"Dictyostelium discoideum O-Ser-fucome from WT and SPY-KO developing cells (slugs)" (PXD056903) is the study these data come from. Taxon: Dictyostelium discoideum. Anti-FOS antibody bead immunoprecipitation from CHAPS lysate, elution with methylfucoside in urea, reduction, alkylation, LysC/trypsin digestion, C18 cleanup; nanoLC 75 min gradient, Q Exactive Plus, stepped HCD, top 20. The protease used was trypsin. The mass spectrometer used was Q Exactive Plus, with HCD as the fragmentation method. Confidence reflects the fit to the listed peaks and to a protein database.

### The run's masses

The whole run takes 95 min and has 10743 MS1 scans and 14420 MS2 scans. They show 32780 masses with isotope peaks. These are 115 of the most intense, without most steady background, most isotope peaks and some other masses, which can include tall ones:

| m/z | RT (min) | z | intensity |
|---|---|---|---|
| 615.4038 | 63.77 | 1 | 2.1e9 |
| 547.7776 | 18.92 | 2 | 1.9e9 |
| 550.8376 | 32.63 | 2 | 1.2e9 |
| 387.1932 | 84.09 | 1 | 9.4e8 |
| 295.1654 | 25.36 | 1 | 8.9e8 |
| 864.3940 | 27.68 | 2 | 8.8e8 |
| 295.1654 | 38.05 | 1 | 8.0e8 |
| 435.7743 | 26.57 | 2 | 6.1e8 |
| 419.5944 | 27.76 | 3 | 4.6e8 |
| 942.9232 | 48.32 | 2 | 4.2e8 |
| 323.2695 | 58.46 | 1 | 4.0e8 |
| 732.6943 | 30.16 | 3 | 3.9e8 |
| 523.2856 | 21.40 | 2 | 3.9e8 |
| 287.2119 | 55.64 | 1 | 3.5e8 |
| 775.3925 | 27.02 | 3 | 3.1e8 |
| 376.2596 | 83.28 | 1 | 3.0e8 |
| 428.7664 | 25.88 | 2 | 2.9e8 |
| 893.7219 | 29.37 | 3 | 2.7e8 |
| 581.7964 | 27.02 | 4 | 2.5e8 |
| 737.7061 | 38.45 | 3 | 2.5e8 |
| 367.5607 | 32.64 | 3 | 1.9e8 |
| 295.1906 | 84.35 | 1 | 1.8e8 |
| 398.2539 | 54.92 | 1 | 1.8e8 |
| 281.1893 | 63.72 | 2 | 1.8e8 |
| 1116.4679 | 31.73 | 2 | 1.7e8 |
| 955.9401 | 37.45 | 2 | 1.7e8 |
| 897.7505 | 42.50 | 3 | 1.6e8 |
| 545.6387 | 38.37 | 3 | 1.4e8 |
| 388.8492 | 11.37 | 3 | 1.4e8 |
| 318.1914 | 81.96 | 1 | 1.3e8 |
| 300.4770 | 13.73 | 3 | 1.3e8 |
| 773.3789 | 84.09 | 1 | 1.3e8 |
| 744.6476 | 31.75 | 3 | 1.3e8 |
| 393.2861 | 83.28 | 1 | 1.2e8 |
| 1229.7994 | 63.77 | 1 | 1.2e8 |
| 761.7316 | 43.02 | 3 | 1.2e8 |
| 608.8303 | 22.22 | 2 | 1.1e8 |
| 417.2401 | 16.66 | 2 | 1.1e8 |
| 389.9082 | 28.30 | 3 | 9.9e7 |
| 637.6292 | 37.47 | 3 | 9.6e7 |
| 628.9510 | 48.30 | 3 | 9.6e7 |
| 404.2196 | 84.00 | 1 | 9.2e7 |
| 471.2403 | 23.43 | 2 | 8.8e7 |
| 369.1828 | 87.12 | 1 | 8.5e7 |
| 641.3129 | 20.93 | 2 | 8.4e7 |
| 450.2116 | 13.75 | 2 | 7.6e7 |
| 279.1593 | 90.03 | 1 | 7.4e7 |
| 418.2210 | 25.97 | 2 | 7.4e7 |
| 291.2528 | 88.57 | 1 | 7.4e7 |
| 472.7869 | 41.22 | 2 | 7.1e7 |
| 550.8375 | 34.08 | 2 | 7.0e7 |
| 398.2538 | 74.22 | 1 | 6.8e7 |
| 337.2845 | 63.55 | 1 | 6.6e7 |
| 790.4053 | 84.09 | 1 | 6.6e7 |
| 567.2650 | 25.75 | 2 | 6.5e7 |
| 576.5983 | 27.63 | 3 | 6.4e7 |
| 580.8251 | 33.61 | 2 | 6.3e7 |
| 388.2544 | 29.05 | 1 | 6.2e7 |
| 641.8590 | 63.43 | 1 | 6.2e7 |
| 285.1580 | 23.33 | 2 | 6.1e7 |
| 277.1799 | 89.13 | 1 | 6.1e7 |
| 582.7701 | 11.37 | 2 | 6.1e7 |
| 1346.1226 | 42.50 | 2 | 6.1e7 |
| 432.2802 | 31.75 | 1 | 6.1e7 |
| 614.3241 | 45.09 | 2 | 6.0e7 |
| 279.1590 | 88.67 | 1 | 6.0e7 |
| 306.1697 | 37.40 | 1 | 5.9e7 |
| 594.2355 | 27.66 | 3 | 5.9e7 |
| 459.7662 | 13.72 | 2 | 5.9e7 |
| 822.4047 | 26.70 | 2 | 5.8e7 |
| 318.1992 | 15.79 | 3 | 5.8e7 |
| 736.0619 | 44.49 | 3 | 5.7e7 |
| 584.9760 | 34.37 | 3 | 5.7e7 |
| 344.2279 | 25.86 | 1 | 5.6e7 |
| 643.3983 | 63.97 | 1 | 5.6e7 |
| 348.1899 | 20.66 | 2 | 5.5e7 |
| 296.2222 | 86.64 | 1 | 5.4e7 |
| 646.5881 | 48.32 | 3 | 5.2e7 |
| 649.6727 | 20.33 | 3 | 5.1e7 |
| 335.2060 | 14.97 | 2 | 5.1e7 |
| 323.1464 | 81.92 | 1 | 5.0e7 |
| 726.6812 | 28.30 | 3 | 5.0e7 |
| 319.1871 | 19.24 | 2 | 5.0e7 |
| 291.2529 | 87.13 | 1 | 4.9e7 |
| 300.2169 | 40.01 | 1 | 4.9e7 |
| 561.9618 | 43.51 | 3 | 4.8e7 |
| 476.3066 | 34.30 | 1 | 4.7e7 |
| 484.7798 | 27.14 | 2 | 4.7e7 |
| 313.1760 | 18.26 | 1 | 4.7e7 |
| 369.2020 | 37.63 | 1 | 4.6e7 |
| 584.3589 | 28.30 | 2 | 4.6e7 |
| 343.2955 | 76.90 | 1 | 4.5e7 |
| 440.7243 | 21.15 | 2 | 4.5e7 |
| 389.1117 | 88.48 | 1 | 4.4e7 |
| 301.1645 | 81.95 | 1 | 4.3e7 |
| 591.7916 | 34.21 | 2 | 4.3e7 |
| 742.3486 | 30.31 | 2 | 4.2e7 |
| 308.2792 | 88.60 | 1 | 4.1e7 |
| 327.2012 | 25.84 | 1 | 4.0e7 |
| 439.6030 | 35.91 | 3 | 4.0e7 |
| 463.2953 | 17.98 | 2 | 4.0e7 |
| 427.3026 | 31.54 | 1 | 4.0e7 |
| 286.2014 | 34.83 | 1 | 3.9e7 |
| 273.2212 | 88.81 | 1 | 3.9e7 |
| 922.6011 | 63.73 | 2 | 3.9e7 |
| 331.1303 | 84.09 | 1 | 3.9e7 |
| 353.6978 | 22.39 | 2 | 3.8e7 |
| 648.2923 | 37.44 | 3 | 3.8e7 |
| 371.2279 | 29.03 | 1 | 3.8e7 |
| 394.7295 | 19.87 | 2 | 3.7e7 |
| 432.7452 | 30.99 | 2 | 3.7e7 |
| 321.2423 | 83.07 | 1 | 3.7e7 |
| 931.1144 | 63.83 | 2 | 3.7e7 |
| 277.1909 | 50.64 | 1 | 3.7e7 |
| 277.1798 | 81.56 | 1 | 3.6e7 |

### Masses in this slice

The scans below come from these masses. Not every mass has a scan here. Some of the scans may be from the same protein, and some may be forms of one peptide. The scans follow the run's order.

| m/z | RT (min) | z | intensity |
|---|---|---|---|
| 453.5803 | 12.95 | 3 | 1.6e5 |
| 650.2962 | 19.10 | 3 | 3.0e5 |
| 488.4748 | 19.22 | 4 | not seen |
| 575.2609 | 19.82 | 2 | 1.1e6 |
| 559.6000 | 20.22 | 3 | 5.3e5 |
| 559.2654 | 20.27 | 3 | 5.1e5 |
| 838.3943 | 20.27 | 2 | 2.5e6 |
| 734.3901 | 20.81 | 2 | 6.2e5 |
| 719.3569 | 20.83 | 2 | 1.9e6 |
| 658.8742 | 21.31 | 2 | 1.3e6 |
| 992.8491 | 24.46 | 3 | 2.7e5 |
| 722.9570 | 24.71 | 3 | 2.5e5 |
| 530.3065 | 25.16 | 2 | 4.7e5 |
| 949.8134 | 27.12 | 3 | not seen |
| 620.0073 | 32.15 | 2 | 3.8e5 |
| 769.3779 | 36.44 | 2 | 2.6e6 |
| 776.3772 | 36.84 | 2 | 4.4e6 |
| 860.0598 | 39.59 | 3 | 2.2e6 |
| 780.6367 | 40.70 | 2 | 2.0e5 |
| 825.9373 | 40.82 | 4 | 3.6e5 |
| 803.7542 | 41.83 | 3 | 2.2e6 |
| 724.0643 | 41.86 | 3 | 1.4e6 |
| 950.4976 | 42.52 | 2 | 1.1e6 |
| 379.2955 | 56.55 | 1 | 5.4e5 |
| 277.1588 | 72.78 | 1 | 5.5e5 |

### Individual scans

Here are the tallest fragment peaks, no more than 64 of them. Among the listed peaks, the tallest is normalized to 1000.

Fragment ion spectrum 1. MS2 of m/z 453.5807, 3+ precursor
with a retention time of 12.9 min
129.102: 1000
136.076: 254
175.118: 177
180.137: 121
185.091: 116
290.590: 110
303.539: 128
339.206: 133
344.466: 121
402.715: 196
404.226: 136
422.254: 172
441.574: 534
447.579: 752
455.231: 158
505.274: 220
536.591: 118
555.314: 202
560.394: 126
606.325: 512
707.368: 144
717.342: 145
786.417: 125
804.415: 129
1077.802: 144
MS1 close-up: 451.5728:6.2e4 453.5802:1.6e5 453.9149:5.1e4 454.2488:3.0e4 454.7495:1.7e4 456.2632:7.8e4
Peak labels: {"y_1": 175.118, "y_3": 404.226, "y_4": 505.274, "y_5": 606.325, "y_6": 707.368, "y_7": 804.415, "y_7^2": 402.715, "b_5": 555.314, "y_7-H2O": 786.417, "b_3-H2O": 339.206, "p-H2O^3": 447.579}
Putative IDs:
1. KVEPTPTTTTQR	secure
Source protein: Uncharacterized transmembrane protein DDB_G0282483 (DDB_G0282483, Q54SG3)

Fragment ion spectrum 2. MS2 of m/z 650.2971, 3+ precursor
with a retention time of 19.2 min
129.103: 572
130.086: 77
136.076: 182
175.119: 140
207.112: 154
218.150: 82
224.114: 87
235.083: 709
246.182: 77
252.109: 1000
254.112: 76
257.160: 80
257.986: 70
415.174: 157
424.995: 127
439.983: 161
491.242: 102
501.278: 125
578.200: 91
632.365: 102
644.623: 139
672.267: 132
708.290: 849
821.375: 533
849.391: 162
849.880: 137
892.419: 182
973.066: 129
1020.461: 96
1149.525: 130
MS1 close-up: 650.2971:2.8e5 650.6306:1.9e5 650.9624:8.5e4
Peak labels: {"y_1": 175.119, "y_4": 491.242, "y_6": 708.290, "y_7": 821.375, "y_8": 892.419, "y_9": 1020.461, "y_10": 1149.525, "y_15^2": 849.391, "b_2": 252.109, "b_3": 415.174, "b_6": 672.267, "b_2-NH3": 235.083, "a_2": 224.114, "p-NH3^3": 644.623, "internal-AGK": 257.160, "imm. Y": 136.076}
Putative IDs:
1. NHYEAGKEQALGC[Carbamidomethyl]GVC[Carbamidomethyl]R	secure
Source protein: RCR-type E3 ubiquitin transferase (DDB_G0284853, Q54P29)

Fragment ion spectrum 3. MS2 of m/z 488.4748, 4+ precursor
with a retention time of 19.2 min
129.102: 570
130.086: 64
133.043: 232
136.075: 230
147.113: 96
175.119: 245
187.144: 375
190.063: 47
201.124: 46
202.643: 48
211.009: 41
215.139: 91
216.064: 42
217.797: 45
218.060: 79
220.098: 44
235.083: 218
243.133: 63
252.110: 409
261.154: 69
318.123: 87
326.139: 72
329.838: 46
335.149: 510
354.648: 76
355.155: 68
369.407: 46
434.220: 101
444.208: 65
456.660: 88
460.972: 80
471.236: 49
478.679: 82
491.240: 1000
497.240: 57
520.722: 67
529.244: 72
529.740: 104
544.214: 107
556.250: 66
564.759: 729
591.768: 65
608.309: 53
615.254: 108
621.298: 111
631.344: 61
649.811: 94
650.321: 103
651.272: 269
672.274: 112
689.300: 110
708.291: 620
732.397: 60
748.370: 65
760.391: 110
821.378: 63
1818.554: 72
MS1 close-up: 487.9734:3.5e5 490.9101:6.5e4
Peak labels: {"y_1": 175.119, "y_2": 335.149, "y_3": 434.220, "y_4": 491.240, "y_5": 651.272, "y_5^2": 326.139, "y_6": 708.291, "y_6^2": 354.648, "y_7": 821.378, "b_2": 252.110, "b_4": 544.214, "b_5": 615.254, "b_6": 672.274, "b_9^2": 529.244, "b_10^2": 564.759, "b_11^2": 621.298, "b_12^2": 649.811, "y_2-NH3": 318.123, "b_2-NH3": 235.083, "b_9-NH3^2": 520.722, "b_10-NH3^2": 556.250, "internal-GC[Carbamidomethyl]-CO": 190.063, "internal-GC[Carbamidomethyl]": 218.060, "imm. C(cam)": 133.043, "imm. Y": 136.075}
Putative IDs:
1. NHYEAGKEQALGC[Carbamidomethyl]GVC[Carbamidomethyl]R via the M+2 peak	secure
Source protein: RCR-type E3 ubiquitin transferase (DDB_G0284853, Q54P29)

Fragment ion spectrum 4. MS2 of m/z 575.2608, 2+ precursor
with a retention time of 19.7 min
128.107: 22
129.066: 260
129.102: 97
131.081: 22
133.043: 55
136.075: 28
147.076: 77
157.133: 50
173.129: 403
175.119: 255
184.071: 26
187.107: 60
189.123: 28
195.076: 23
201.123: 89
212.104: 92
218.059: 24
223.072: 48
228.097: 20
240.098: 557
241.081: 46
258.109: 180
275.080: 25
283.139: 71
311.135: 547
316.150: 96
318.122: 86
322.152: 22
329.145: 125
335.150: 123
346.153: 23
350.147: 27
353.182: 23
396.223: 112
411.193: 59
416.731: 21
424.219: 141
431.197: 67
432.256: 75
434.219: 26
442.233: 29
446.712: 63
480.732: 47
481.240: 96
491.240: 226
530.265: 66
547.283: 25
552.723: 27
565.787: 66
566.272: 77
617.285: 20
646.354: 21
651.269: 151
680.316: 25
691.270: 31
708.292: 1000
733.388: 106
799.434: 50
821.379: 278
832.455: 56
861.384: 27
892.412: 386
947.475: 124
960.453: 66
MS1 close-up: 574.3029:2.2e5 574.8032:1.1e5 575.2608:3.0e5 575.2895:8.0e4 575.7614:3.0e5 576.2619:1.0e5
Against scan 2, the neutral mass is about 799.36 Da lighter. The peaks in common include scan 2's y_1, y_4, y_6, y_7 and y_8.
Peak labels: {"y_1": 175.119, "y_2": 335.150, "y_3": 434.219, "y_4": 491.240, "y_5": 651.269, "y_6": 708.292, "y_7": 821.379, "y_7^2": 411.193, "y_8": 892.412, "y_8^2": 446.712, "b_2": 258.109, "b_3": 329.145, "b_4": 442.233, "y_2-NH3": 318.122, "y_6-NH3": 691.270, "b_2-H2O": 240.098, "b_2-NH3": 241.081, "b_3-H2O": 311.135, "b_4-H2O": 424.219, "b_5-H2O": 481.240, "internal-GC[Carbamidomethyl]": 218.059, "internal-GC[Carbamidomethyl]G": 275.080, "imm. C(cam)": 133.043}
Putative IDs:
1. EQALGC[Carbamidomethyl]GVC[Carbamidomethyl]R	secure
Source protein: RCR-type E3 ubiquitin transferase (DDB_G0284853, Q54P29)

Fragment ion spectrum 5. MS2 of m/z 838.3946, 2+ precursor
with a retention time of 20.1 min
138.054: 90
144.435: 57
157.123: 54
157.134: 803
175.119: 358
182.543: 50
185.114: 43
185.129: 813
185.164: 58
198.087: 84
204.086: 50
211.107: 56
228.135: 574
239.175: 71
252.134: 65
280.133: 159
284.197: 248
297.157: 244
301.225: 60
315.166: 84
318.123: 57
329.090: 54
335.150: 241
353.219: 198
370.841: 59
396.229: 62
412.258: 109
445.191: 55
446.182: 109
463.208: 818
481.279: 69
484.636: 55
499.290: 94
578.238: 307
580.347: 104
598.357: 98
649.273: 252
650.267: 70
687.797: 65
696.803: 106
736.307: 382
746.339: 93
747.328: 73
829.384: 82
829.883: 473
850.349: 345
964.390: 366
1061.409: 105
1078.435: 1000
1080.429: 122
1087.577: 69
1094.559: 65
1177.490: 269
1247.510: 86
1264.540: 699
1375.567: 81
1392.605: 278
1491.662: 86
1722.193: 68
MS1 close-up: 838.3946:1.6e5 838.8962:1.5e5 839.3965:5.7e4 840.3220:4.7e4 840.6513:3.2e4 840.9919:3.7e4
Peak labels: {"y_1": 175.119, "y_2": 335.150, "y_3": 463.208, "y_4": 578.238, "y_5": 649.273, "y_6": 736.307, "y_7": 850.349, "y_8": 964.390, "y_9": 1078.435, "y_10": 1177.490, "y_11": 1264.540, "y_12": 1392.605, "y_12^2": 696.803, "y_13": 1491.662, "y_13^2": 746.339, "b_2": 185.129, "b_3": 284.197, "b_4": 412.258, "b_5": 499.290, "b_6": 598.357, "y_2-NH3": 318.123, "y_3-NH3": 446.182, "y_9-NH3": 1061.409, "y_11-NH3": 1247.510, "y_12-NH3": 1375.567, "y_12-H2O^2": 687.797, "b_5-H2O": 481.279, "b_6-H2O": 580.347, "a_2": 157.134, "p-H2O^2": 829.384, "p-NH3^2": 829.883, "internal-VQ": 228.135, "internal-VQS-H2O": 297.157, "internal-VQS": 315.166}
Putative IDs:
1. AIVQSVNNNSADQC[Carbamidomethyl]R	secure
Source protein: RCR-type E3 ubiquitin transferase (DDB_G0284853, Q54P29)

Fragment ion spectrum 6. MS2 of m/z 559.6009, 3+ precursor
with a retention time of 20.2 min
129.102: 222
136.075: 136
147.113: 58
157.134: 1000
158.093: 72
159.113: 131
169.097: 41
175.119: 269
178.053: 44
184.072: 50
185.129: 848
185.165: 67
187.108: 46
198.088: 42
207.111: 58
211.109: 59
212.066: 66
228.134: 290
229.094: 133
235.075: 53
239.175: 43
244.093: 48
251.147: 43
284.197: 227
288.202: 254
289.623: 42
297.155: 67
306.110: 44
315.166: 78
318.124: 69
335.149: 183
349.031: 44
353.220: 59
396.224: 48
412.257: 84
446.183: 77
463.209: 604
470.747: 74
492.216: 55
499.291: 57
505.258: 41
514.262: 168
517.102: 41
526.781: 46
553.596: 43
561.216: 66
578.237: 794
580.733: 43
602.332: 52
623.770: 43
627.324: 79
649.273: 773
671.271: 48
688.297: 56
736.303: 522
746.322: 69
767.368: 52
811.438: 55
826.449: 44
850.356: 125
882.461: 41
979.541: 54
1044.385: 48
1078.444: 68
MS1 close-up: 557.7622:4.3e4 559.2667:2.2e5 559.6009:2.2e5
Peak labels: {"y_1": 175.119, "y_2": 335.149, "y_3": 463.209, "y_4": 578.237, "y_4^2": 289.623, "y_5": 649.273, "y_6": 736.303, "y_7": 850.356, "y_9": 1078.444, "y_13^2": 746.322, "b_2": 185.129, "b_3": 284.197, "b_4": 412.257, "b_5": 499.291, "b_8": 826.449, "y_1-NH3": 158.093, "y_2-NH3": 318.124, "y_3-NH3": 446.183, "y_4-NH3": 561.216, "y_10-NH3^2": 580.733, "y_11-H2O^2": 623.770, "y_12-NH3^2": 688.297, "a_2": 157.134, "p-NH3^3": 553.596, "internal-SV-CO": 159.113, "internal-SV-H2O": 169.097, "internal-SV": 187.108, "internal-VQ": 228.134, "internal-NN": 229.094, "internal-DQ": 244.093, "internal-VQS-H2O": 297.155, "internal-VQS": 315.166}
Putative IDs:
1. AIVQSVNNNSADQC[Carbamidomethyl]R via the M+1 peak	secure
Source protein: RCR-type E3 ubiquitin transferase (DDB_G0284853, Q54P29)

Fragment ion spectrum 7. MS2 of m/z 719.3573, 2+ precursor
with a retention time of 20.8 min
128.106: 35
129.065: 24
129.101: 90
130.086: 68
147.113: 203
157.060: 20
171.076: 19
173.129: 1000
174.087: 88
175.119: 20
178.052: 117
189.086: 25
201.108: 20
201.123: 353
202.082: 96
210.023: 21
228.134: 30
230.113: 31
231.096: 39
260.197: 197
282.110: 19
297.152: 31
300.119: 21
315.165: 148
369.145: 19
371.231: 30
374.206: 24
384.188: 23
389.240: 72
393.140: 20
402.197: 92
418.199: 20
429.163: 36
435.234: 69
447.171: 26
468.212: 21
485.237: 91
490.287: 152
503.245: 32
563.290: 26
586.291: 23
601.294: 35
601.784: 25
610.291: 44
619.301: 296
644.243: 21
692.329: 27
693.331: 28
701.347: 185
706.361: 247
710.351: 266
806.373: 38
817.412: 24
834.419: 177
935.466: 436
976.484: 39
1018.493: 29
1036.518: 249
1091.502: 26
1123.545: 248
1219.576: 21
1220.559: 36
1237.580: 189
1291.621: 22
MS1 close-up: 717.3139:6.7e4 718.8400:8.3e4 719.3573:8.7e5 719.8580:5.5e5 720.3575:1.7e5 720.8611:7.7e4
Peak labels: {"y_1": 147.113, "y_2": 260.197, "y_3": 389.240, "y_4": 490.287, "y_6": 706.361, "y_7": 834.419, "y_8": 935.466, "y_9": 1036.518, "y_10": 1123.545, "y_11": 1237.580, "y_11^2": 619.301, "b_2": 201.123, "b_3": 315.165, "b_4": 402.197, "b_5": 503.245, "y_1-H2O": 129.101, "y_1-NH3": 130.086, "y_3-H2O": 371.231, "y_9-H2O": 1018.493, "y_11-H2O": 1219.576, "y_11-NH3": 1220.559, "y_11-H2O^2": 610.291, "b_3-H2O": 297.152, "b_4-H2O": 384.188, "b_5-H2O": 485.237, "a_2": 173.129, "p-H2O^2": 710.351, "internal-ST-H2O": 171.076, "internal-NS-CO": 174.087, "internal-ST": 189.086, "internal-NS": 202.082, "internal-LN": 228.134, "internal-TQ": 230.113, "internal-ET": 231.096, "internal-SETE": 447.171}
Putative IDs:
1. SLNSTTQSETEIK	secure
Source protein: RCR-type E3 ubiquitin transferase (DDB_G0284853, Q54P29)

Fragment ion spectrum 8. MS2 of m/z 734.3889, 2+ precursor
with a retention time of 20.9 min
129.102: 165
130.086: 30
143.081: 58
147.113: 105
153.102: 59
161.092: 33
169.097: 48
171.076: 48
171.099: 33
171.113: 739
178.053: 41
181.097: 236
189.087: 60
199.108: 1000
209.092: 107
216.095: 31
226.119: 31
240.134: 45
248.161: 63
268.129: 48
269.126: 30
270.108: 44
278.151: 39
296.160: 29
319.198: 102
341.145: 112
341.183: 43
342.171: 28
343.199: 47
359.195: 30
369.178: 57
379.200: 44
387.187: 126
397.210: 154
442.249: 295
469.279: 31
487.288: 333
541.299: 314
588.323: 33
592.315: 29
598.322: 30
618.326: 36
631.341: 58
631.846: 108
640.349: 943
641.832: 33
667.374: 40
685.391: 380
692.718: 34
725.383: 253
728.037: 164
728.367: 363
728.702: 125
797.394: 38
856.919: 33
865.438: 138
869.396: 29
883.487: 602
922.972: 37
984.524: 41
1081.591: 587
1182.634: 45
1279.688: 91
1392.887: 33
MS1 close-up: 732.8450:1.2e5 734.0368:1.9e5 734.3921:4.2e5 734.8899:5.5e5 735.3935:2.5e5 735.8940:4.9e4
Peak labels: {"y_1": 147.113, "y_2": 248.161, "y_3": 319.198, "y_5": 487.288, "y_7": 685.391, "y_7^2": 343.199, "y_9": 883.487, "y_9^2": 442.249, "y_10": 984.524, "y_11": 1081.591, "y_11^2": 541.299, "y_12": 1182.634, "y_13": 1279.688, "y_13^2": 640.349, "b_2": 189.087, "b_4": 387.187, "y_1-H2O": 129.102, "y_1-NH3": 130.086, "y_5-H2O": 469.279, "y_7-H2O": 667.374, "y_13-H2O^2": 631.341, "b_2-H2O": 171.076, "b_3-H2O": 268.129, "b_4-H2O": 369.178, "a_2": 161.092, "a_4": 359.195, "p-H2O^2": 725.383, "internal-AA": 143.081, "internal-PA": 169.097, "internal-TP-CO": 171.113, "internal-TP-H2O": 181.097, "internal-TP": 199.108, "internal-PAA": 240.134, "internal-PTP-H2O": 278.151, "internal-PTP": 296.160, "internal-TPAA": 341.183, "internal-TPTP": 397.210}
Putative IDs:
1. STPTPTPTPTPAATK	secure
Source protein: Uncharacterized transmembrane protein DDB_G0282483 (DDB_G0282483, Q54SG3)

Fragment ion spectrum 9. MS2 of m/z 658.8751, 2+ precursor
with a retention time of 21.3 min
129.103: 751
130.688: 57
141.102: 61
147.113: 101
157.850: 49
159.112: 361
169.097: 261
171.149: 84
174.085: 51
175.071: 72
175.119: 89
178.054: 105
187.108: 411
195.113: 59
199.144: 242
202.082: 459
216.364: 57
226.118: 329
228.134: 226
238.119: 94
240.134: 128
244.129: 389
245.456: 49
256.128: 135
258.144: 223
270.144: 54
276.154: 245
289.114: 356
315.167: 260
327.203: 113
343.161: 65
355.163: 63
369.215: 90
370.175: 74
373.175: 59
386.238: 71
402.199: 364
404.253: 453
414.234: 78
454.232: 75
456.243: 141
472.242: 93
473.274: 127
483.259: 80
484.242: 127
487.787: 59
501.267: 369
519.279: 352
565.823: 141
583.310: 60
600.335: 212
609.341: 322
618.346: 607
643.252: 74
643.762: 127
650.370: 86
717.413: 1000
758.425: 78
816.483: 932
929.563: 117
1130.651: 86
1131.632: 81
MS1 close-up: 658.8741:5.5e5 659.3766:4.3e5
Peak labels: {"y_1": 147.113, "y_2": 276.154, "y_3": 404.253, "y_4": 519.279, "y_5": 618.346, "y_6": 717.413, "y_7": 816.483, "y_8": 929.563, "y_10": 1130.651, "y_10^2": 565.823, "y_11^2": 609.341, "b_2": 187.108, "b_5": 501.267, "b_6": 600.335, "y_1-H2O": 129.103, "y_2-H2O": 258.144, "y_3-H2O": 386.238, "b_2-H2O": 169.097, "b_3-H2O": 256.128, "b_4-H2O": 370.175, "b_5-H2O": 483.259, "b_5-NH3": 484.242, "b_6-NH3": 583.310, "a_2": 159.112, "a_5": 473.274, "internal-VV-CO": 171.149, "internal-SN-CO": 174.085, "internal-SS": 175.071, "internal-VV": 199.144, "internal-SN": 202.082, "internal-NL": 228.134, "internal-DK": 244.129, "internal-SSN": 289.114, "internal-SNL": 315.167, "internal-NLV": 327.203, "internal-DKE-H2O": 355.163, "internal-DKE": 373.175, "internal-SSNL": 402.199, "internal-SNLV": 414.234, "internal-VDKE": 472.242}
Putative IDs:
1. VSSNLVVVDKEK	secure
Source protein: RCR-type E3 ubiquitin transferase (DDB_G0284853, Q54P29)

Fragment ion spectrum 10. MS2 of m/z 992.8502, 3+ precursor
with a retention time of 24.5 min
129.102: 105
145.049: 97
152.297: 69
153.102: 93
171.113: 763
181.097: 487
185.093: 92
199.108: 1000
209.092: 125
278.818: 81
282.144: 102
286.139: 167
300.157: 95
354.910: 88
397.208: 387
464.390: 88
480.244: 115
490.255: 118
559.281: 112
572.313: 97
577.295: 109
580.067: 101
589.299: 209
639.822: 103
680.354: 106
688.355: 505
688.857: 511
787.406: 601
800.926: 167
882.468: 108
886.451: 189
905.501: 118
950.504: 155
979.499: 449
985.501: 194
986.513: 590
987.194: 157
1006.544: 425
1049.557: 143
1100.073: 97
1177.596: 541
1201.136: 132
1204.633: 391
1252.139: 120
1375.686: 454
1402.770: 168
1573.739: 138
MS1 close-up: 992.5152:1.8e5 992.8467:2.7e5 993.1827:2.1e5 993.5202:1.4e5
Peak labels: {"y_6": 680.354, "y_9": 979.499, "y_9^2": 490.255, "y_11": 1177.596, "y_11^2": 589.299, "y_12^2": 639.822, "y_13": 1375.686, "y_13^2": 688.355, "y_15^2": 787.406, "y_17^2": 886.451, "y_19^2": 985.501, "b_9": 905.501, "b_10": 1006.544, "b_12": 1204.633, "b_14": 1402.770, "b_16^2": 800.926, "y_1-H2O": 129.102, "p-H2O^3": 986.513, "internal-TP-CO": 171.113, "internal-TP-H2O": 181.097, "internal-TP": 199.108, "internal-TTP-H2O": 282.144, "internal-TTP": 300.157, "internal-TPTP": 397.208, "y_13^2+i": 688.857}
Putative IDs:
1. KVTATTTTTTPTPTPTPTPTPTTTTTTEK via the M+1 peak	probable
Source protein: Uncharacterized transmembrane protein DDB_G0282483 (DDB_G0282483, Q54SG3)

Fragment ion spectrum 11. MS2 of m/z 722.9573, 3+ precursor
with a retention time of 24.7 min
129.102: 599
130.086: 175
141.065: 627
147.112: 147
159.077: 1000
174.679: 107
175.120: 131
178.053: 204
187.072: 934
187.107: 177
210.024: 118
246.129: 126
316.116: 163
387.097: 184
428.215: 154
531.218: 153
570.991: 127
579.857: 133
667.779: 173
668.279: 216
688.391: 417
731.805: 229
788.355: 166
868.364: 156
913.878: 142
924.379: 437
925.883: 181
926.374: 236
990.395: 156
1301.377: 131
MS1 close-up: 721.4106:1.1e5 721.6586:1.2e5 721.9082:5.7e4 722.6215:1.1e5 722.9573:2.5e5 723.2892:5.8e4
Peak labels: {"y_1": 147.112, "y_5^2": 246.129, "y_9": 924.379, "y_10^2": 531.218, "y_12^2": 667.779, "y_13^2": 731.805, "y_14^2": 788.355, "y_15^2": 868.364, "y_16^2": 925.883, "y_17^2": 990.395, "b_2": 187.072, "b_3": 316.116, "y_1-H2O": 129.102, "y_1-NH3": 130.086, "a_2": 159.077, "y_12^2+i": 668.279}
Putative IDs:
1. GEEDC[Carbamidomethyl]LQC[Carbamidomethyl]LHGC[Carbamidomethyl]ESGATDK via the M+1 peak	secure
Source protein: RCR-type E3 ubiquitin transferase (DDB_G0284853, Q54P29)

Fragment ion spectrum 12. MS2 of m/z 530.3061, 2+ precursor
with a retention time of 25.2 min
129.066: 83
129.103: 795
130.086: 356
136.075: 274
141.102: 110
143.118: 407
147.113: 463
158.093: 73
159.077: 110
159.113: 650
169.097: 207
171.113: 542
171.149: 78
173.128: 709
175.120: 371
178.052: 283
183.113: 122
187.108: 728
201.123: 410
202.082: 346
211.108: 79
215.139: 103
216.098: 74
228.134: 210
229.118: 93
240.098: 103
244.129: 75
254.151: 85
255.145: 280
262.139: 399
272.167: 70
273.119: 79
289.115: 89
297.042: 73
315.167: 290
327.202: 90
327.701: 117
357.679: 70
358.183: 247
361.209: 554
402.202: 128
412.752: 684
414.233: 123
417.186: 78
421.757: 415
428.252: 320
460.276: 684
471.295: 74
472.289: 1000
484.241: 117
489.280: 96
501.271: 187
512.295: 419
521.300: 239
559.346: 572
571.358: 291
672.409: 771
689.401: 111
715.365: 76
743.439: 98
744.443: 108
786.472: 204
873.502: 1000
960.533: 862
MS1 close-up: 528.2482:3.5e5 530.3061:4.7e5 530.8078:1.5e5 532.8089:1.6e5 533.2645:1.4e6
Compared with scan 9, this peptide measures about 257.14 Da lighter. The peaks in common include that scan's b_2, b_5 and y_1. Shifted by that mass: scan 9's y_4 to 262.139 (y_2 here), y_5 to 361.209 (y_3 here), y_6 to 460.276 (y_4 here), y_7 to 559.346 (y_5 here), y_10 to 873.502 (y_8 here).
Peak labels: {"y_1": 147.113, "y_2": 262.139, "y_3": 361.209, "y_4": 460.276, "y_5": 559.346, "y_7": 786.472, "y_8": 873.502, "y_9": 960.533, "b_2": 187.108, "b_5": 501.271, "y_1-H2O": 129.103, "y_1-NH3": 130.086, "y_2-H2O": 244.129, "y_8-H2O^2": 428.252, "b_2-H2O": 169.097, "b_5-NH3": 484.241, "a_2": 159.113, "p-H2O^2": 521.300, "internal-SN": 202.082, "internal-NL": 228.134, "internal-SSN": 289.115, "internal-SNL": 315.167, "internal-NLV": 327.202, "internal-SNLV": 414.233}
Putative IDs:
1. VSSNLVVVDK	secure
Source protein: RCR-type E3 ubiquitin transferase (DDB_G0284853, Q54P29)

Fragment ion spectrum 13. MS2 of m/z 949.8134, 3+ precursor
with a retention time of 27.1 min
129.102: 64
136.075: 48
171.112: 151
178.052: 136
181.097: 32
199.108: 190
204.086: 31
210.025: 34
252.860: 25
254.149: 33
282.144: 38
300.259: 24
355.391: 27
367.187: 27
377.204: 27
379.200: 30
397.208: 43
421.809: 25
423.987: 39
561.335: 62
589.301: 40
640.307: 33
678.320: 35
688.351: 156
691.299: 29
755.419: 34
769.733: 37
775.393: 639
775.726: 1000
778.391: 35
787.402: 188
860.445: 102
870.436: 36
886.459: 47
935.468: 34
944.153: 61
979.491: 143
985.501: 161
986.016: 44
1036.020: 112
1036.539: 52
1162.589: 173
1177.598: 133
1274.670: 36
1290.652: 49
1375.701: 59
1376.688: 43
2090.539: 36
Peak labels: {"y_3": 377.204, "y_9": 979.491, "y_11": 1177.598, "y_11^2": 589.301, "y_13": 1375.701, "y_13^2": 688.351, "y_15^2": 787.402, "y_17^2": 886.459, "y_19^2": 985.501, "y_20^2": 1036.020, "y_1-H2O": 129.102, "y_15-H2O^2": 778.391, "b_3-H2O": 254.149, "b_9-H2O": 860.445, "p-NH3^3": 944.153, "internal-TPTP": 397.208}
Putative IDs:
1. VTATTTTTTPTPTPTPTPTPTTTTTTEK	probable
Source protein: Uncharacterized transmembrane protein DDB_G0282483 (DDB_G0282483, Q54SG3)

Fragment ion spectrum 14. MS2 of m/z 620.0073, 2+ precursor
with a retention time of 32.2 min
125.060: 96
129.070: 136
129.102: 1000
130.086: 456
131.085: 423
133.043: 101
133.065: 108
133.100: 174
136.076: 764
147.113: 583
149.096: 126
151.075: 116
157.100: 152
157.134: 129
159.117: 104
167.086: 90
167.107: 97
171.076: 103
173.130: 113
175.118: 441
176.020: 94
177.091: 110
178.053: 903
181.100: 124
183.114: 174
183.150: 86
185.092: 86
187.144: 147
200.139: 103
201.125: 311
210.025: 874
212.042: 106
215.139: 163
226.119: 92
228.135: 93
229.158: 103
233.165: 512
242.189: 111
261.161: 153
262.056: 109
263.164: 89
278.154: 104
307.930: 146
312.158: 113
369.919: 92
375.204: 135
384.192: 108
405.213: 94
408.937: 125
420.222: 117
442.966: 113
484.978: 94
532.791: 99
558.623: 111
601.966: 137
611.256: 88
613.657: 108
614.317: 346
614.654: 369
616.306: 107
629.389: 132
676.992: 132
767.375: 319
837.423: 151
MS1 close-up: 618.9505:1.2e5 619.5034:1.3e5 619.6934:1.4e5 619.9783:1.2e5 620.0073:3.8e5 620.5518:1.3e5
Peak labels: no ion series assigned
Putative IDs: unknown

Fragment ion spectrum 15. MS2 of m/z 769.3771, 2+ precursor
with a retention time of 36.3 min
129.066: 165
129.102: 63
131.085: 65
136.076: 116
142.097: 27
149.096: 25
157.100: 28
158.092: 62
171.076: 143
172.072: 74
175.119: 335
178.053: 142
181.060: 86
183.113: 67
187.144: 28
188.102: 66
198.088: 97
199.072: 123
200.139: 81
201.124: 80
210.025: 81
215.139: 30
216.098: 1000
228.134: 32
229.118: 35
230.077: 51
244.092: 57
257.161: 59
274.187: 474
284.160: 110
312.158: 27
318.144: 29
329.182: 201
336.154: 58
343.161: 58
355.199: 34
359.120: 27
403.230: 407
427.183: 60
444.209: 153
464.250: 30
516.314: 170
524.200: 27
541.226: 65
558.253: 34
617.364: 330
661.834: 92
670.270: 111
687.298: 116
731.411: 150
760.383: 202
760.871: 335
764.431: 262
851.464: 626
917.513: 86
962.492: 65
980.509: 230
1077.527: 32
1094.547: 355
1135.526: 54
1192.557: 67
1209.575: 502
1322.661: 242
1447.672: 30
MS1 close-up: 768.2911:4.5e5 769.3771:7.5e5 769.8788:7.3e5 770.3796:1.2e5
Peak labels: {"y_1": 175.119, "y_2": 274.187, "y_3": 403.230, "y_4": 516.314, "y_5": 617.364, "y_6": 764.431, "y_7": 851.464, "y_8": 980.509, "y_9": 1094.547, "y_10": 1209.575, "y_11": 1322.661, "y_11^2": 661.834, "b_2": 216.098, "b_3": 329.182, "b_4": 444.209, "b_5": 558.253, "b_6": 687.298, "b_10": 1135.526, "y_1-NH3": 158.092, "y_2-NH3": 257.161, "y_8-H2O": 962.492, "y_9-NH3": 1077.527, "y_10-NH3": 1192.557, "b_2-H2O": 198.088, "b_2-NH3": 199.072, "b_3-NH3": 312.158, "b_4-NH3": 427.183, "b_5-NH3": 541.226, "b_6-NH3": 670.270, "a_2": 188.102, "p-NH3^2": 760.871, "internal-TI-CO": 187.144, "internal-NL-CO": 200.139, "internal-LD-CO": 201.124, "internal-TI": 215.139, "internal-NL": 228.134, "internal-LD": 229.118, "internal-DN": 230.077, "internal-NE": 244.092, "internal-SFT-H2O": 318.144, "internal-SFT": 336.154, "internal-NLD": 343.161, "internal-DNE": 359.120}
Putative IDs:
1. TNLDNESFTIEVR	secure
Source protein: RCR-type E3 ubiquitin transferase (DDB_G0284853, Q54P29)

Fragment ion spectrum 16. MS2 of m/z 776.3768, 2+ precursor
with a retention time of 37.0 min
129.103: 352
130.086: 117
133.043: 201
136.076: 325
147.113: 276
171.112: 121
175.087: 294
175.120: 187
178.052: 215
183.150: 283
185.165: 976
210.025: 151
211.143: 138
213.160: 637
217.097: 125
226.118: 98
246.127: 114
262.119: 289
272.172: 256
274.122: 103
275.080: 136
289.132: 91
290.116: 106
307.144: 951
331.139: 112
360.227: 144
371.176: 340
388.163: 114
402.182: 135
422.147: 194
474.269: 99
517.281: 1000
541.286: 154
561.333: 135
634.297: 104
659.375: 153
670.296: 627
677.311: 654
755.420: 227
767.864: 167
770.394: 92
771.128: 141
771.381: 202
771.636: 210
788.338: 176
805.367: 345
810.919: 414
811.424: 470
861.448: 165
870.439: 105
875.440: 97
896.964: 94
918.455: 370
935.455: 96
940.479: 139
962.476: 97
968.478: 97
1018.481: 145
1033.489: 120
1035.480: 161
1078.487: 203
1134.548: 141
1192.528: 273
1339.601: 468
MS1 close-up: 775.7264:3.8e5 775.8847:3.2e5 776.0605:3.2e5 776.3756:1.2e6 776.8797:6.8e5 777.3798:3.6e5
Peak labels: {"y_1": 147.113, "y_2": 307.144, "y_4": 517.281, "y_5": 677.311, "y_6": 805.367, "y_7": 918.455, "y_8": 1078.487, "y_9": 1192.528, "y_10": 1339.601, "y_10^2": 670.296, "b_2": 213.160, "b_3": 360.227, "b_4": 474.269, "b_5": 634.297, "b_7": 875.440, "b_8": 1035.480, "y_1-H2O": 129.103, "y_1-NH3": 130.086, "y_2-H2O": 289.132, "y_2-NH3": 290.116, "y_6-NH3": 788.338, "a_2": 185.165, "p-NH3^2": 767.864, "internal-PI-CO": 183.150, "internal-PI": 211.143, "internal-C[Carbamidomethyl]L-CO": 246.127, "internal-FN": 262.119, "internal-C[Carbamidomethyl]L": 274.122, "internal-NC[Carbamidomethyl]": 275.080, "internal-C[Carbamidomethyl]PI": 371.176, "internal-NC[Carbamidomethyl]L": 388.163, "internal-C[Carbamidomethyl]LQ": 402.182, "internal-FNC[Carbamidomethyl]": 422.147, "imm. C(cam)": 133.043}
Putative IDs:
1. IVFNC[Carbamidomethyl]LQC[Carbamidomethyl]PIC[Carbamidomethyl]K	secure
Source protein: RCR-type E3 ubiquitin transferase (DDB_G0284853, Q54P29)

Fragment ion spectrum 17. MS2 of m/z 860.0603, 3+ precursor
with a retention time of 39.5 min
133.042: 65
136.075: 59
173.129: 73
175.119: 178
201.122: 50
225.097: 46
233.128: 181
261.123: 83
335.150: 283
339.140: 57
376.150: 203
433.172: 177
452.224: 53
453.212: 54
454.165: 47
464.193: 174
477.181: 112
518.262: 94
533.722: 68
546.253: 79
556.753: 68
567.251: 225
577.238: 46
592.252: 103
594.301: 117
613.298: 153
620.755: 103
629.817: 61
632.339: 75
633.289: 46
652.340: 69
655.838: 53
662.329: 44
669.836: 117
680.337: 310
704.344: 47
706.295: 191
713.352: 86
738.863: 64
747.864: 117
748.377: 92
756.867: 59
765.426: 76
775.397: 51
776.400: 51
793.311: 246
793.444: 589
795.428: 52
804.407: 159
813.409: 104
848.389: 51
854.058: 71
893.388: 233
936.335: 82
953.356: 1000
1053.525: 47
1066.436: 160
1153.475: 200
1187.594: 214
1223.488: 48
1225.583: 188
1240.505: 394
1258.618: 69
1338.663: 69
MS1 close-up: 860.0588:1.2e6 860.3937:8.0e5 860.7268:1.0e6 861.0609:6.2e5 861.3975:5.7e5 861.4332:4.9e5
Peak labels: {"y_1": 175.119, "y_2": 335.150, "y_3": 464.193, "y_4": 592.252, "y_5": 706.295, "y_6": 793.311, "y_7": 953.356, "y_7^2": 477.181, "y_8": 1066.436, "y_8^2": 533.722, "y_9": 1153.475, "y_9^2": 577.238, "y_10": 1240.505, "y_10^2": 620.755, "y_15^2": 893.388, "b_4": 453.212, "b_5": 567.251, "b_6": 680.337, "b_9": 1053.525, "b_11": 1225.583, "b_11^2": 613.298, "b_12": 1338.663, "b_12^2": 669.836, "b_13^2": 713.352, "b_14^2": 756.867, "b_15^2": 813.409, "y_7-NH3": 936.335, "y_10-NH3": 1223.488, "b_6-H2O": 662.329, "b_7-H2O": 775.397, "b_7-NH3": 776.400, "b_9-H2O^2": 518.262, "b_13-H2O^2": 704.344, "b_14-H2O^2": 747.864, "b_15-H2O^2": 804.407, "a_2": 201.122, "a_6": 652.340, "p-H2O^3": 854.058, "internal-SH": 225.097, "internal-PY-CO": 233.128, "internal-PY": 261.123, "internal-SHN": 339.140, "internal-PYD": 376.150, "internal-PYDG": 433.172, "internal-SHNL": 452.224, "internal-DSHN": 454.165, "internal-PYDGI": 546.253, "internal-PYDGIS": 633.289, "imm. C(cam)": 133.042, "imm. Y": 136.075}
Putative IDs:
1. LDSHNLLPYDGISSIC[Carbamidomethyl]SNQEC[Carbamidomethyl]R	secure
Source protein: RCR-type E3 ubiquitin transferase (DDB_G0284853, Q54P29)

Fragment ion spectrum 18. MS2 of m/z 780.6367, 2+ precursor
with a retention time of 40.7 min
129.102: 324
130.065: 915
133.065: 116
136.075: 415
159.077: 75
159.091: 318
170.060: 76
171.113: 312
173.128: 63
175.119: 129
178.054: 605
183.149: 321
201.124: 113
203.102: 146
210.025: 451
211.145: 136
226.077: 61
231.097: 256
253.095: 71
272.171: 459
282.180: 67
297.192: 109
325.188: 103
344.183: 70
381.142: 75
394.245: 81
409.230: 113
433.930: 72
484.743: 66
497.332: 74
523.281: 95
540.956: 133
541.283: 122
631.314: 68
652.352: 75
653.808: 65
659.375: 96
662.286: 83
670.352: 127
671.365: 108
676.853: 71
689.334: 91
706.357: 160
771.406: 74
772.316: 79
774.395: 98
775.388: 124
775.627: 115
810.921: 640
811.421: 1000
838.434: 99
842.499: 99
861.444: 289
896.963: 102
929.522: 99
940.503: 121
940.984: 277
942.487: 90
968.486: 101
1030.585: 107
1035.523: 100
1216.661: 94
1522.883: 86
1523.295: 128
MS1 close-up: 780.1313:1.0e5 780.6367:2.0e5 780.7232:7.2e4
Peak labels: no ion series assigned
Putative IDs: none found

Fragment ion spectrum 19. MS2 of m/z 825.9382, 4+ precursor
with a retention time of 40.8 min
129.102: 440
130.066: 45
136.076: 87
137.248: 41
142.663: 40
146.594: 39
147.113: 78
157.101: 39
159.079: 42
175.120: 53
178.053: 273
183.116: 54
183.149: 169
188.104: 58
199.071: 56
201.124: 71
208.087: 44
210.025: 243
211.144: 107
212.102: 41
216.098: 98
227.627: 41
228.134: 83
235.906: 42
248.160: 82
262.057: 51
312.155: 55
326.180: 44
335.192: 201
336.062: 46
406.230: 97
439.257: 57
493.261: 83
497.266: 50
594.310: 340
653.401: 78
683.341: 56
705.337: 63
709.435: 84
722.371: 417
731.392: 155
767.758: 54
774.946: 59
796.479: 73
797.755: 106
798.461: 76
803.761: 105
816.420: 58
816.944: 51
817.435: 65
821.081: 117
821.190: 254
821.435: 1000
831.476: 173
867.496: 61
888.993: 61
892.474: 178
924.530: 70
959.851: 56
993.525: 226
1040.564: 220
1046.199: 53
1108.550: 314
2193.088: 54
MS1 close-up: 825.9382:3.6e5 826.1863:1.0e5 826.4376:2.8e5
Peak labels: {"y_1": 147.113, "y_2": 248.160, "y_3": 335.192, "y_4": 406.230, "y_5": 493.261, "y_6": 594.310, "y_7": 722.371, "y_8": 821.435, "y_9": 892.474, "y_10": 993.525, "y_10^2": 497.266, "y_11": 1108.550, "b_2": 216.098, "b_6": 653.401, "b_8": 867.496, "b_14^2": 774.946, "b_15^2": 831.476, "b_16^2": 888.993, "b_20^3": 731.392, "y_1-H2O": 129.102, "y_7-NH3": 705.337, "b_2-NH3": 199.071, "b_3-H2O": 326.180, "a_2": 188.104, "p-H2O^4": 821.190, "internal-SA": 159.079, "internal-PI-CO": 183.149, "internal-PI": 211.144, "internal-NL": 228.134, "internal-PLLD": 439.257}
Putative IDs:
1. NTKPIVVDIDDKPLLDTSNLDTAVQTSASTK via the M+1 peak	secure
Source protein: Uncharacterized transmembrane protein DDB_G0282483 (DDB_G0282483, Q54SG3)

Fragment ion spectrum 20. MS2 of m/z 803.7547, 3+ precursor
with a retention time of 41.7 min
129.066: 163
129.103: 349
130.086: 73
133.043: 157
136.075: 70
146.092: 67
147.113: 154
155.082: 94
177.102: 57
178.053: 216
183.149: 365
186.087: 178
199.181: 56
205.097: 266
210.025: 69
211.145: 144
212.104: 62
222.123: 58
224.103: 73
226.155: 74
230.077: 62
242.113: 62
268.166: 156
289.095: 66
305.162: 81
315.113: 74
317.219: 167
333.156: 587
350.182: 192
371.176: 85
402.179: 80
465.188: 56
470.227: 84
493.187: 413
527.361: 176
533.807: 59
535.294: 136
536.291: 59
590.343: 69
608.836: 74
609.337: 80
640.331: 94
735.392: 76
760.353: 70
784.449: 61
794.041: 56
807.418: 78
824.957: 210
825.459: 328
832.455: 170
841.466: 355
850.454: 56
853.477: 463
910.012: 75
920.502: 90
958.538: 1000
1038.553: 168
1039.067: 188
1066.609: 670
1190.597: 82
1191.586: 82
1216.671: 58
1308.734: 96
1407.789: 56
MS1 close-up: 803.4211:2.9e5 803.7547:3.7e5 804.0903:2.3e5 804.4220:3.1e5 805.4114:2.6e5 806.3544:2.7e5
Peak labels: {"y_1": 147.113, "y_3": 317.219, "y_5": 527.361, "y_7": 784.449, "y_8": 841.466, "y_10": 1066.609, "y_10^2": 533.807, "y_11^2": 590.343, "y_12": 1308.734, "y_13": 1407.789, "y_16^2": 824.957, "y_17^2": 853.477, "y_18^2": 910.012, "y_19^2": 958.538, "y_20^2": 1038.553, "y_21^3": 735.392, "b_2": 205.097, "b_3": 333.156, "b_4": 493.187, "b_7": 760.353, "y_1-H2O": 129.103, "y_1-NH3": 130.086, "a_2": 177.102, "a_3": 305.162, "a_4": 465.188, "internal-GP": 155.082, "internal-PL-CO": 183.149, "internal-GQ": 186.087, "internal-PL": 211.145, "internal-GPG": 212.104, "internal-PGS-H2O": 224.103, "internal-PK": 226.155, "internal-PGS": 242.113, "internal-PLG": 268.166, "internal-QC[Carbamidomethyl]": 289.095, "internal-GPC[Carbamidomethyl]": 315.113, "internal-C[Carbamidomethyl]PL": 371.176, "internal-PGSVE": 470.227, "imm. C(cam)": 133.043, "y_16^2+i": 825.459}
Putative IDs:
1. FGQC[Carbamidomethyl]PLGPGSVELPKGPC[Carbamidomethyl]PLGLK via the M+1 peak	secure
Source protein: RCR-type E3 ubiquitin transferase (DDB_G0284853, Q54P29)

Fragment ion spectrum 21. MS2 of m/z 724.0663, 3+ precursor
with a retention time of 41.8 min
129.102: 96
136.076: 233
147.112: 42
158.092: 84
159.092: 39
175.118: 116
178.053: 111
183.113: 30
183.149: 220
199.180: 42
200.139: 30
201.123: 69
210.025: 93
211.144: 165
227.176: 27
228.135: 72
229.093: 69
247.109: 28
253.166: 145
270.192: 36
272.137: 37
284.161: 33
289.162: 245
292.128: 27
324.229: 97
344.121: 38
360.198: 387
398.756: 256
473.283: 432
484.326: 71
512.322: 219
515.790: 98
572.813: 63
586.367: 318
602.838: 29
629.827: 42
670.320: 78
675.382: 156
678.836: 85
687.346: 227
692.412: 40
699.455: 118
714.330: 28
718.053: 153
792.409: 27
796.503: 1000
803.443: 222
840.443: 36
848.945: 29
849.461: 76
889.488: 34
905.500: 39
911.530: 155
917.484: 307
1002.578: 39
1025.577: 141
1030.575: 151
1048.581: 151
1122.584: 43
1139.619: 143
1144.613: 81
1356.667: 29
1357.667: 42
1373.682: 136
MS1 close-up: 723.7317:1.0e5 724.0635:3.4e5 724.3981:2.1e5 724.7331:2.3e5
Peak labels: {"y_1": 175.118, "y_3": 289.162, "y_4": 360.198, "y_5": 473.283, "y_6": 586.367, "y_7": 699.455, "y_8": 796.503, "y_8^2": 398.756, "y_9": 911.530, "y_10": 1025.577, "y_11": 1139.619, "b_2": 270.192, "b_4": 512.322, "b_5": 675.382, "b_6": 803.443, "b_7": 917.484, "b_8": 1030.575, "b_8^2": 515.790, "b_9": 1144.613, "b_9^2": 572.813, "b_10^2": 629.827, "b_11": 1373.682, "b_11^2": 687.346, "b_13^2": 792.409, "b_14^2": 848.945, "b_15^2": 905.500, "y_1-NH3": 158.092, "y_3-NH3": 272.137, "y_11-NH3": 1122.584, "b_2-NH3": 253.166, "b_11-NH3": 1356.667, "b_11-NH3^2": 678.836, "b_14-NH3^2": 840.443, "a_4": 484.326, "a_7": 889.488, "a_8": 1002.578, "p-NH3^3": 718.053, "internal-PL-CO": 183.149, "internal-LL-CO": 199.180, "internal-NL-CO": 200.139, "internal-PL": 211.144, "internal-LL": 227.176, "internal-NL": 228.135, "internal-NN": 229.093, "internal-YQ": 292.128, "internal-PLL": 324.229, "internal-NND": 344.121, "imm. Y": 136.076, "b_11-NH3+i": 1357.667}
Putative IDs:
1. LRIEYQNLNNDPLLLAGGR via the M+1 peak	secure
Source protein: RCR-type E3 ubiquitin transferase (DDB_G0284853, Q54P29)

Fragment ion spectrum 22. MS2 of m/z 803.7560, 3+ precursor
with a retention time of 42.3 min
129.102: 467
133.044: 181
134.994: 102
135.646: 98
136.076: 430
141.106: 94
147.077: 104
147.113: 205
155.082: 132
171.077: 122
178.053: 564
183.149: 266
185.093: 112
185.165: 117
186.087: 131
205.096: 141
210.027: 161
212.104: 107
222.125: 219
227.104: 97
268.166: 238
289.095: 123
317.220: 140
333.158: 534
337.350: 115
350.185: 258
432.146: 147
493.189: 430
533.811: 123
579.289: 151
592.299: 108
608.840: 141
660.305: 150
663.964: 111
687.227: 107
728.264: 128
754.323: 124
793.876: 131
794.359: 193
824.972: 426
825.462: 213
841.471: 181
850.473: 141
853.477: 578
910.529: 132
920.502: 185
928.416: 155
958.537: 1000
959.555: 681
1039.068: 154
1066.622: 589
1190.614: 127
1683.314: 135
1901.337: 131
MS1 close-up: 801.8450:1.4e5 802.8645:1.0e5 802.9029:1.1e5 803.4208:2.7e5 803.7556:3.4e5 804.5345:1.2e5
Peak labels: {"y_1": 147.113, "y_3": 317.220, "y_8": 841.471, "y_10": 1066.622, "y_10^2": 533.811, "y_16^2": 824.972, "y_17^2": 853.477, "y_19^2": 958.537, "b_2": 205.096, "b_3": 333.158, "b_4": 493.189, "y_1-H2O": 129.102, "internal-GPG": 212.104, "internal-PLG": 268.166, "imm. C(cam)": 133.044}
Putative IDs:
1. FGQC[Carbamidomethyl]PLGPGSVELPKGPC[Carbamidomethyl]PLGLK via the M+1 peak	probable
Source protein: RCR-type E3 ubiquitin transferase (DDB_G0284853, Q54P29)

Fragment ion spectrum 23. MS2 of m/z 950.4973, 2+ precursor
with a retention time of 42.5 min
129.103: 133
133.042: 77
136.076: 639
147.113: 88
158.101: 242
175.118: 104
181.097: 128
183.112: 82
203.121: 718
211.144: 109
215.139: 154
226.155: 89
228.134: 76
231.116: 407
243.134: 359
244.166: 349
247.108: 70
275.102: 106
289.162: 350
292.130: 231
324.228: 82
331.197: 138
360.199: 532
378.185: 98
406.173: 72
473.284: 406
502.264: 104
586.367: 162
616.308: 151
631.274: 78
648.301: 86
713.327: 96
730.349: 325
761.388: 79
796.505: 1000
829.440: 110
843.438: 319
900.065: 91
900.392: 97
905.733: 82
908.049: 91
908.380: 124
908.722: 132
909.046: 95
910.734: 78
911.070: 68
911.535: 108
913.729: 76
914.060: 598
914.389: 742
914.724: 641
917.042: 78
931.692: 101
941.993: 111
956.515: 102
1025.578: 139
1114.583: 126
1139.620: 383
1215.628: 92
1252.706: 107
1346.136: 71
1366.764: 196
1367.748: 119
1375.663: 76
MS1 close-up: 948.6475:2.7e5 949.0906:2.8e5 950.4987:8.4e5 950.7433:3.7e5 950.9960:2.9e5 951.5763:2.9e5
Peak labels: {"y_1": 175.118, "y_3": 289.162, "y_4": 360.199, "y_5": 473.284, "y_6": 586.367, "y_8": 796.505, "y_9": 911.535, "y_10": 1025.578, "y_11": 1139.620, "y_12": 1252.706, "y_13": 1366.764, "y_15^2": 829.440, "b_2": 243.134, "b_5": 648.301, "b_6": 761.388, "b_5-NH3": 631.274, "a_2": 215.139, "p-NH3^2": 941.993, "internal-PLL": 324.228, "internal-YQN": 406.173, "imm. Y": 136.076}
Putative IDs:
1. IEYQNLNNDPLLLAGGR	secure
Source protein: RCR-type E3 ubiquitin transferase (DDB_G0284853, Q54P29)

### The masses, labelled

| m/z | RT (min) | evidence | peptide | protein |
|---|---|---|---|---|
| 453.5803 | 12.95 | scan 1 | KVEPTPTTTTQR | DDB_G0282483 |
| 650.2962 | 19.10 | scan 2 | NHYEAGKEQALGC[Carbamidomethyl]GVC[Carbamidomethyl]R | RCR-type E3 ubiquitin transferase (Q54P29) |
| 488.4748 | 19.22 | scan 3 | NHYEAGKEQALGC[Carbamidomethyl]GVC[Carbamidomethyl]R via the M+2 peak | RCR-type E3 ubiquitin transferase (Q54P29) |
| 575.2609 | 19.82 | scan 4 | EQALGC[Carbamidomethyl]GVC[Carbamidomethyl]R | RCR-type E3 ubiquitin transferase (Q54P29) |
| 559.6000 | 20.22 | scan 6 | AIVQSVNNNSADQC[Carbamidomethyl]R via the M+1 peak | RCR-type E3 ubiquitin transferase (Q54P29) |
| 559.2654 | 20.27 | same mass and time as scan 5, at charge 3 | AIVQSVNNNSADQC[Carbamidomethyl]R | RCR-type E3 ubiquitin transferase (Q54P29) |
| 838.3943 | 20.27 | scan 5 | AIVQSVNNNSADQC[Carbamidomethyl]R | RCR-type E3 ubiquitin transferase (Q54P29) |
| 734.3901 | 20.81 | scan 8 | STPTPTPTPTPAATK | DDB_G0282483 |
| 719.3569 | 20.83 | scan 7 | SLNSTTQSETEIK | RCR-type E3 ubiquitin transferase (Q54P29) |
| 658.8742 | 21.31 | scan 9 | VSSNLVVVDKEK | RCR-type E3 ubiquitin transferase (Q54P29) |
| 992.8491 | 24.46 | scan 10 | KVTATTTTTTPTPTPTPTPTPTTTTTTEK via the M+1 peak | DDB_G0282483 |
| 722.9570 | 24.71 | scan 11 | GEEDC[Carbamidomethyl]LQC[Carbamidomethyl]LHGC[Carbamidomethyl]ESGATDK via the M+1 peak | RCR-type E3 ubiquitin transferase (Q54P29) |
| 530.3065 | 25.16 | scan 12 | VSSNLVVVDK | RCR-type E3 ubiquitin transferase (Q54P29) |
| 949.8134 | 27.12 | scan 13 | VTATTTTTTPTPTPTPTPTPTTTTTTEK | DDB_G0282483 |
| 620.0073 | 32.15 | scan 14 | no label | - |
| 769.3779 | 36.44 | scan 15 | TNLDNESFTIEVR | RCR-type E3 ubiquitin transferase (Q54P29) |
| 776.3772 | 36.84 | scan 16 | IVFNC[Carbamidomethyl]LQC[Carbamidomethyl]PIC[Carbamidomethyl]K | RCR-type E3 ubiquitin transferase (Q54P29) |
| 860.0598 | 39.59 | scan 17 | LDSHNLLPYDGISSIC[Carbamidomethyl]SNQEC[Carbamidomethyl]R | RCR-type E3 ubiquitin transferase (Q54P29) |
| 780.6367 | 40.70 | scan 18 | no label | - |
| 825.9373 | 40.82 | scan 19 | NTKPIVVDIDDKPLLDTSNLDTAVQTSASTK via the M+1 peak | DDB_G0282483 |
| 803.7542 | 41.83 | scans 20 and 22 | FGQC[Carbamidomethyl]PLGPGSVELPKGPC[Carbamidomethyl]PLGLK via the M+1 peak | RCR-type E3 ubiquitin transferase (Q54P29) |
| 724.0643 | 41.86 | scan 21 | LRIEYQNLNNDPLLLAGGR via the M+1 peak | RCR-type E3 ubiquitin transferase (Q54P29) |
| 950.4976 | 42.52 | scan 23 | IEYQNLNNDPLLLAGGR | RCR-type E3 ubiquitin transferase (Q54P29) |
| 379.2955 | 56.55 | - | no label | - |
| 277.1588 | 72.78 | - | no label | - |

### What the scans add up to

- Scans 1, 8, 10, 13 and 19: 5 peptides of Uncharacterized transmembrane protein DDB_G0282483 (DDB_G0282483, Q54SG3). These scans cover residues 11-41, 46-74, 222-233 and 239-253 of its 375 residues.
- Scans 2, 3, 4, 5, 6, 7, 9, 11, 12, 15, 16, 17, 20, 21, 22 and 23: 13 peptides of RCR-type E3 ubiquitin transferase (DDB_G0284853, Q54P29). These scans cover residues 3735-3747, 3790-3802, 3810-3821, 3824-3838, 3844-3865, 3887-3905, 3955-3966, 3994-4012 and 4120-4159 of its 4164 residues.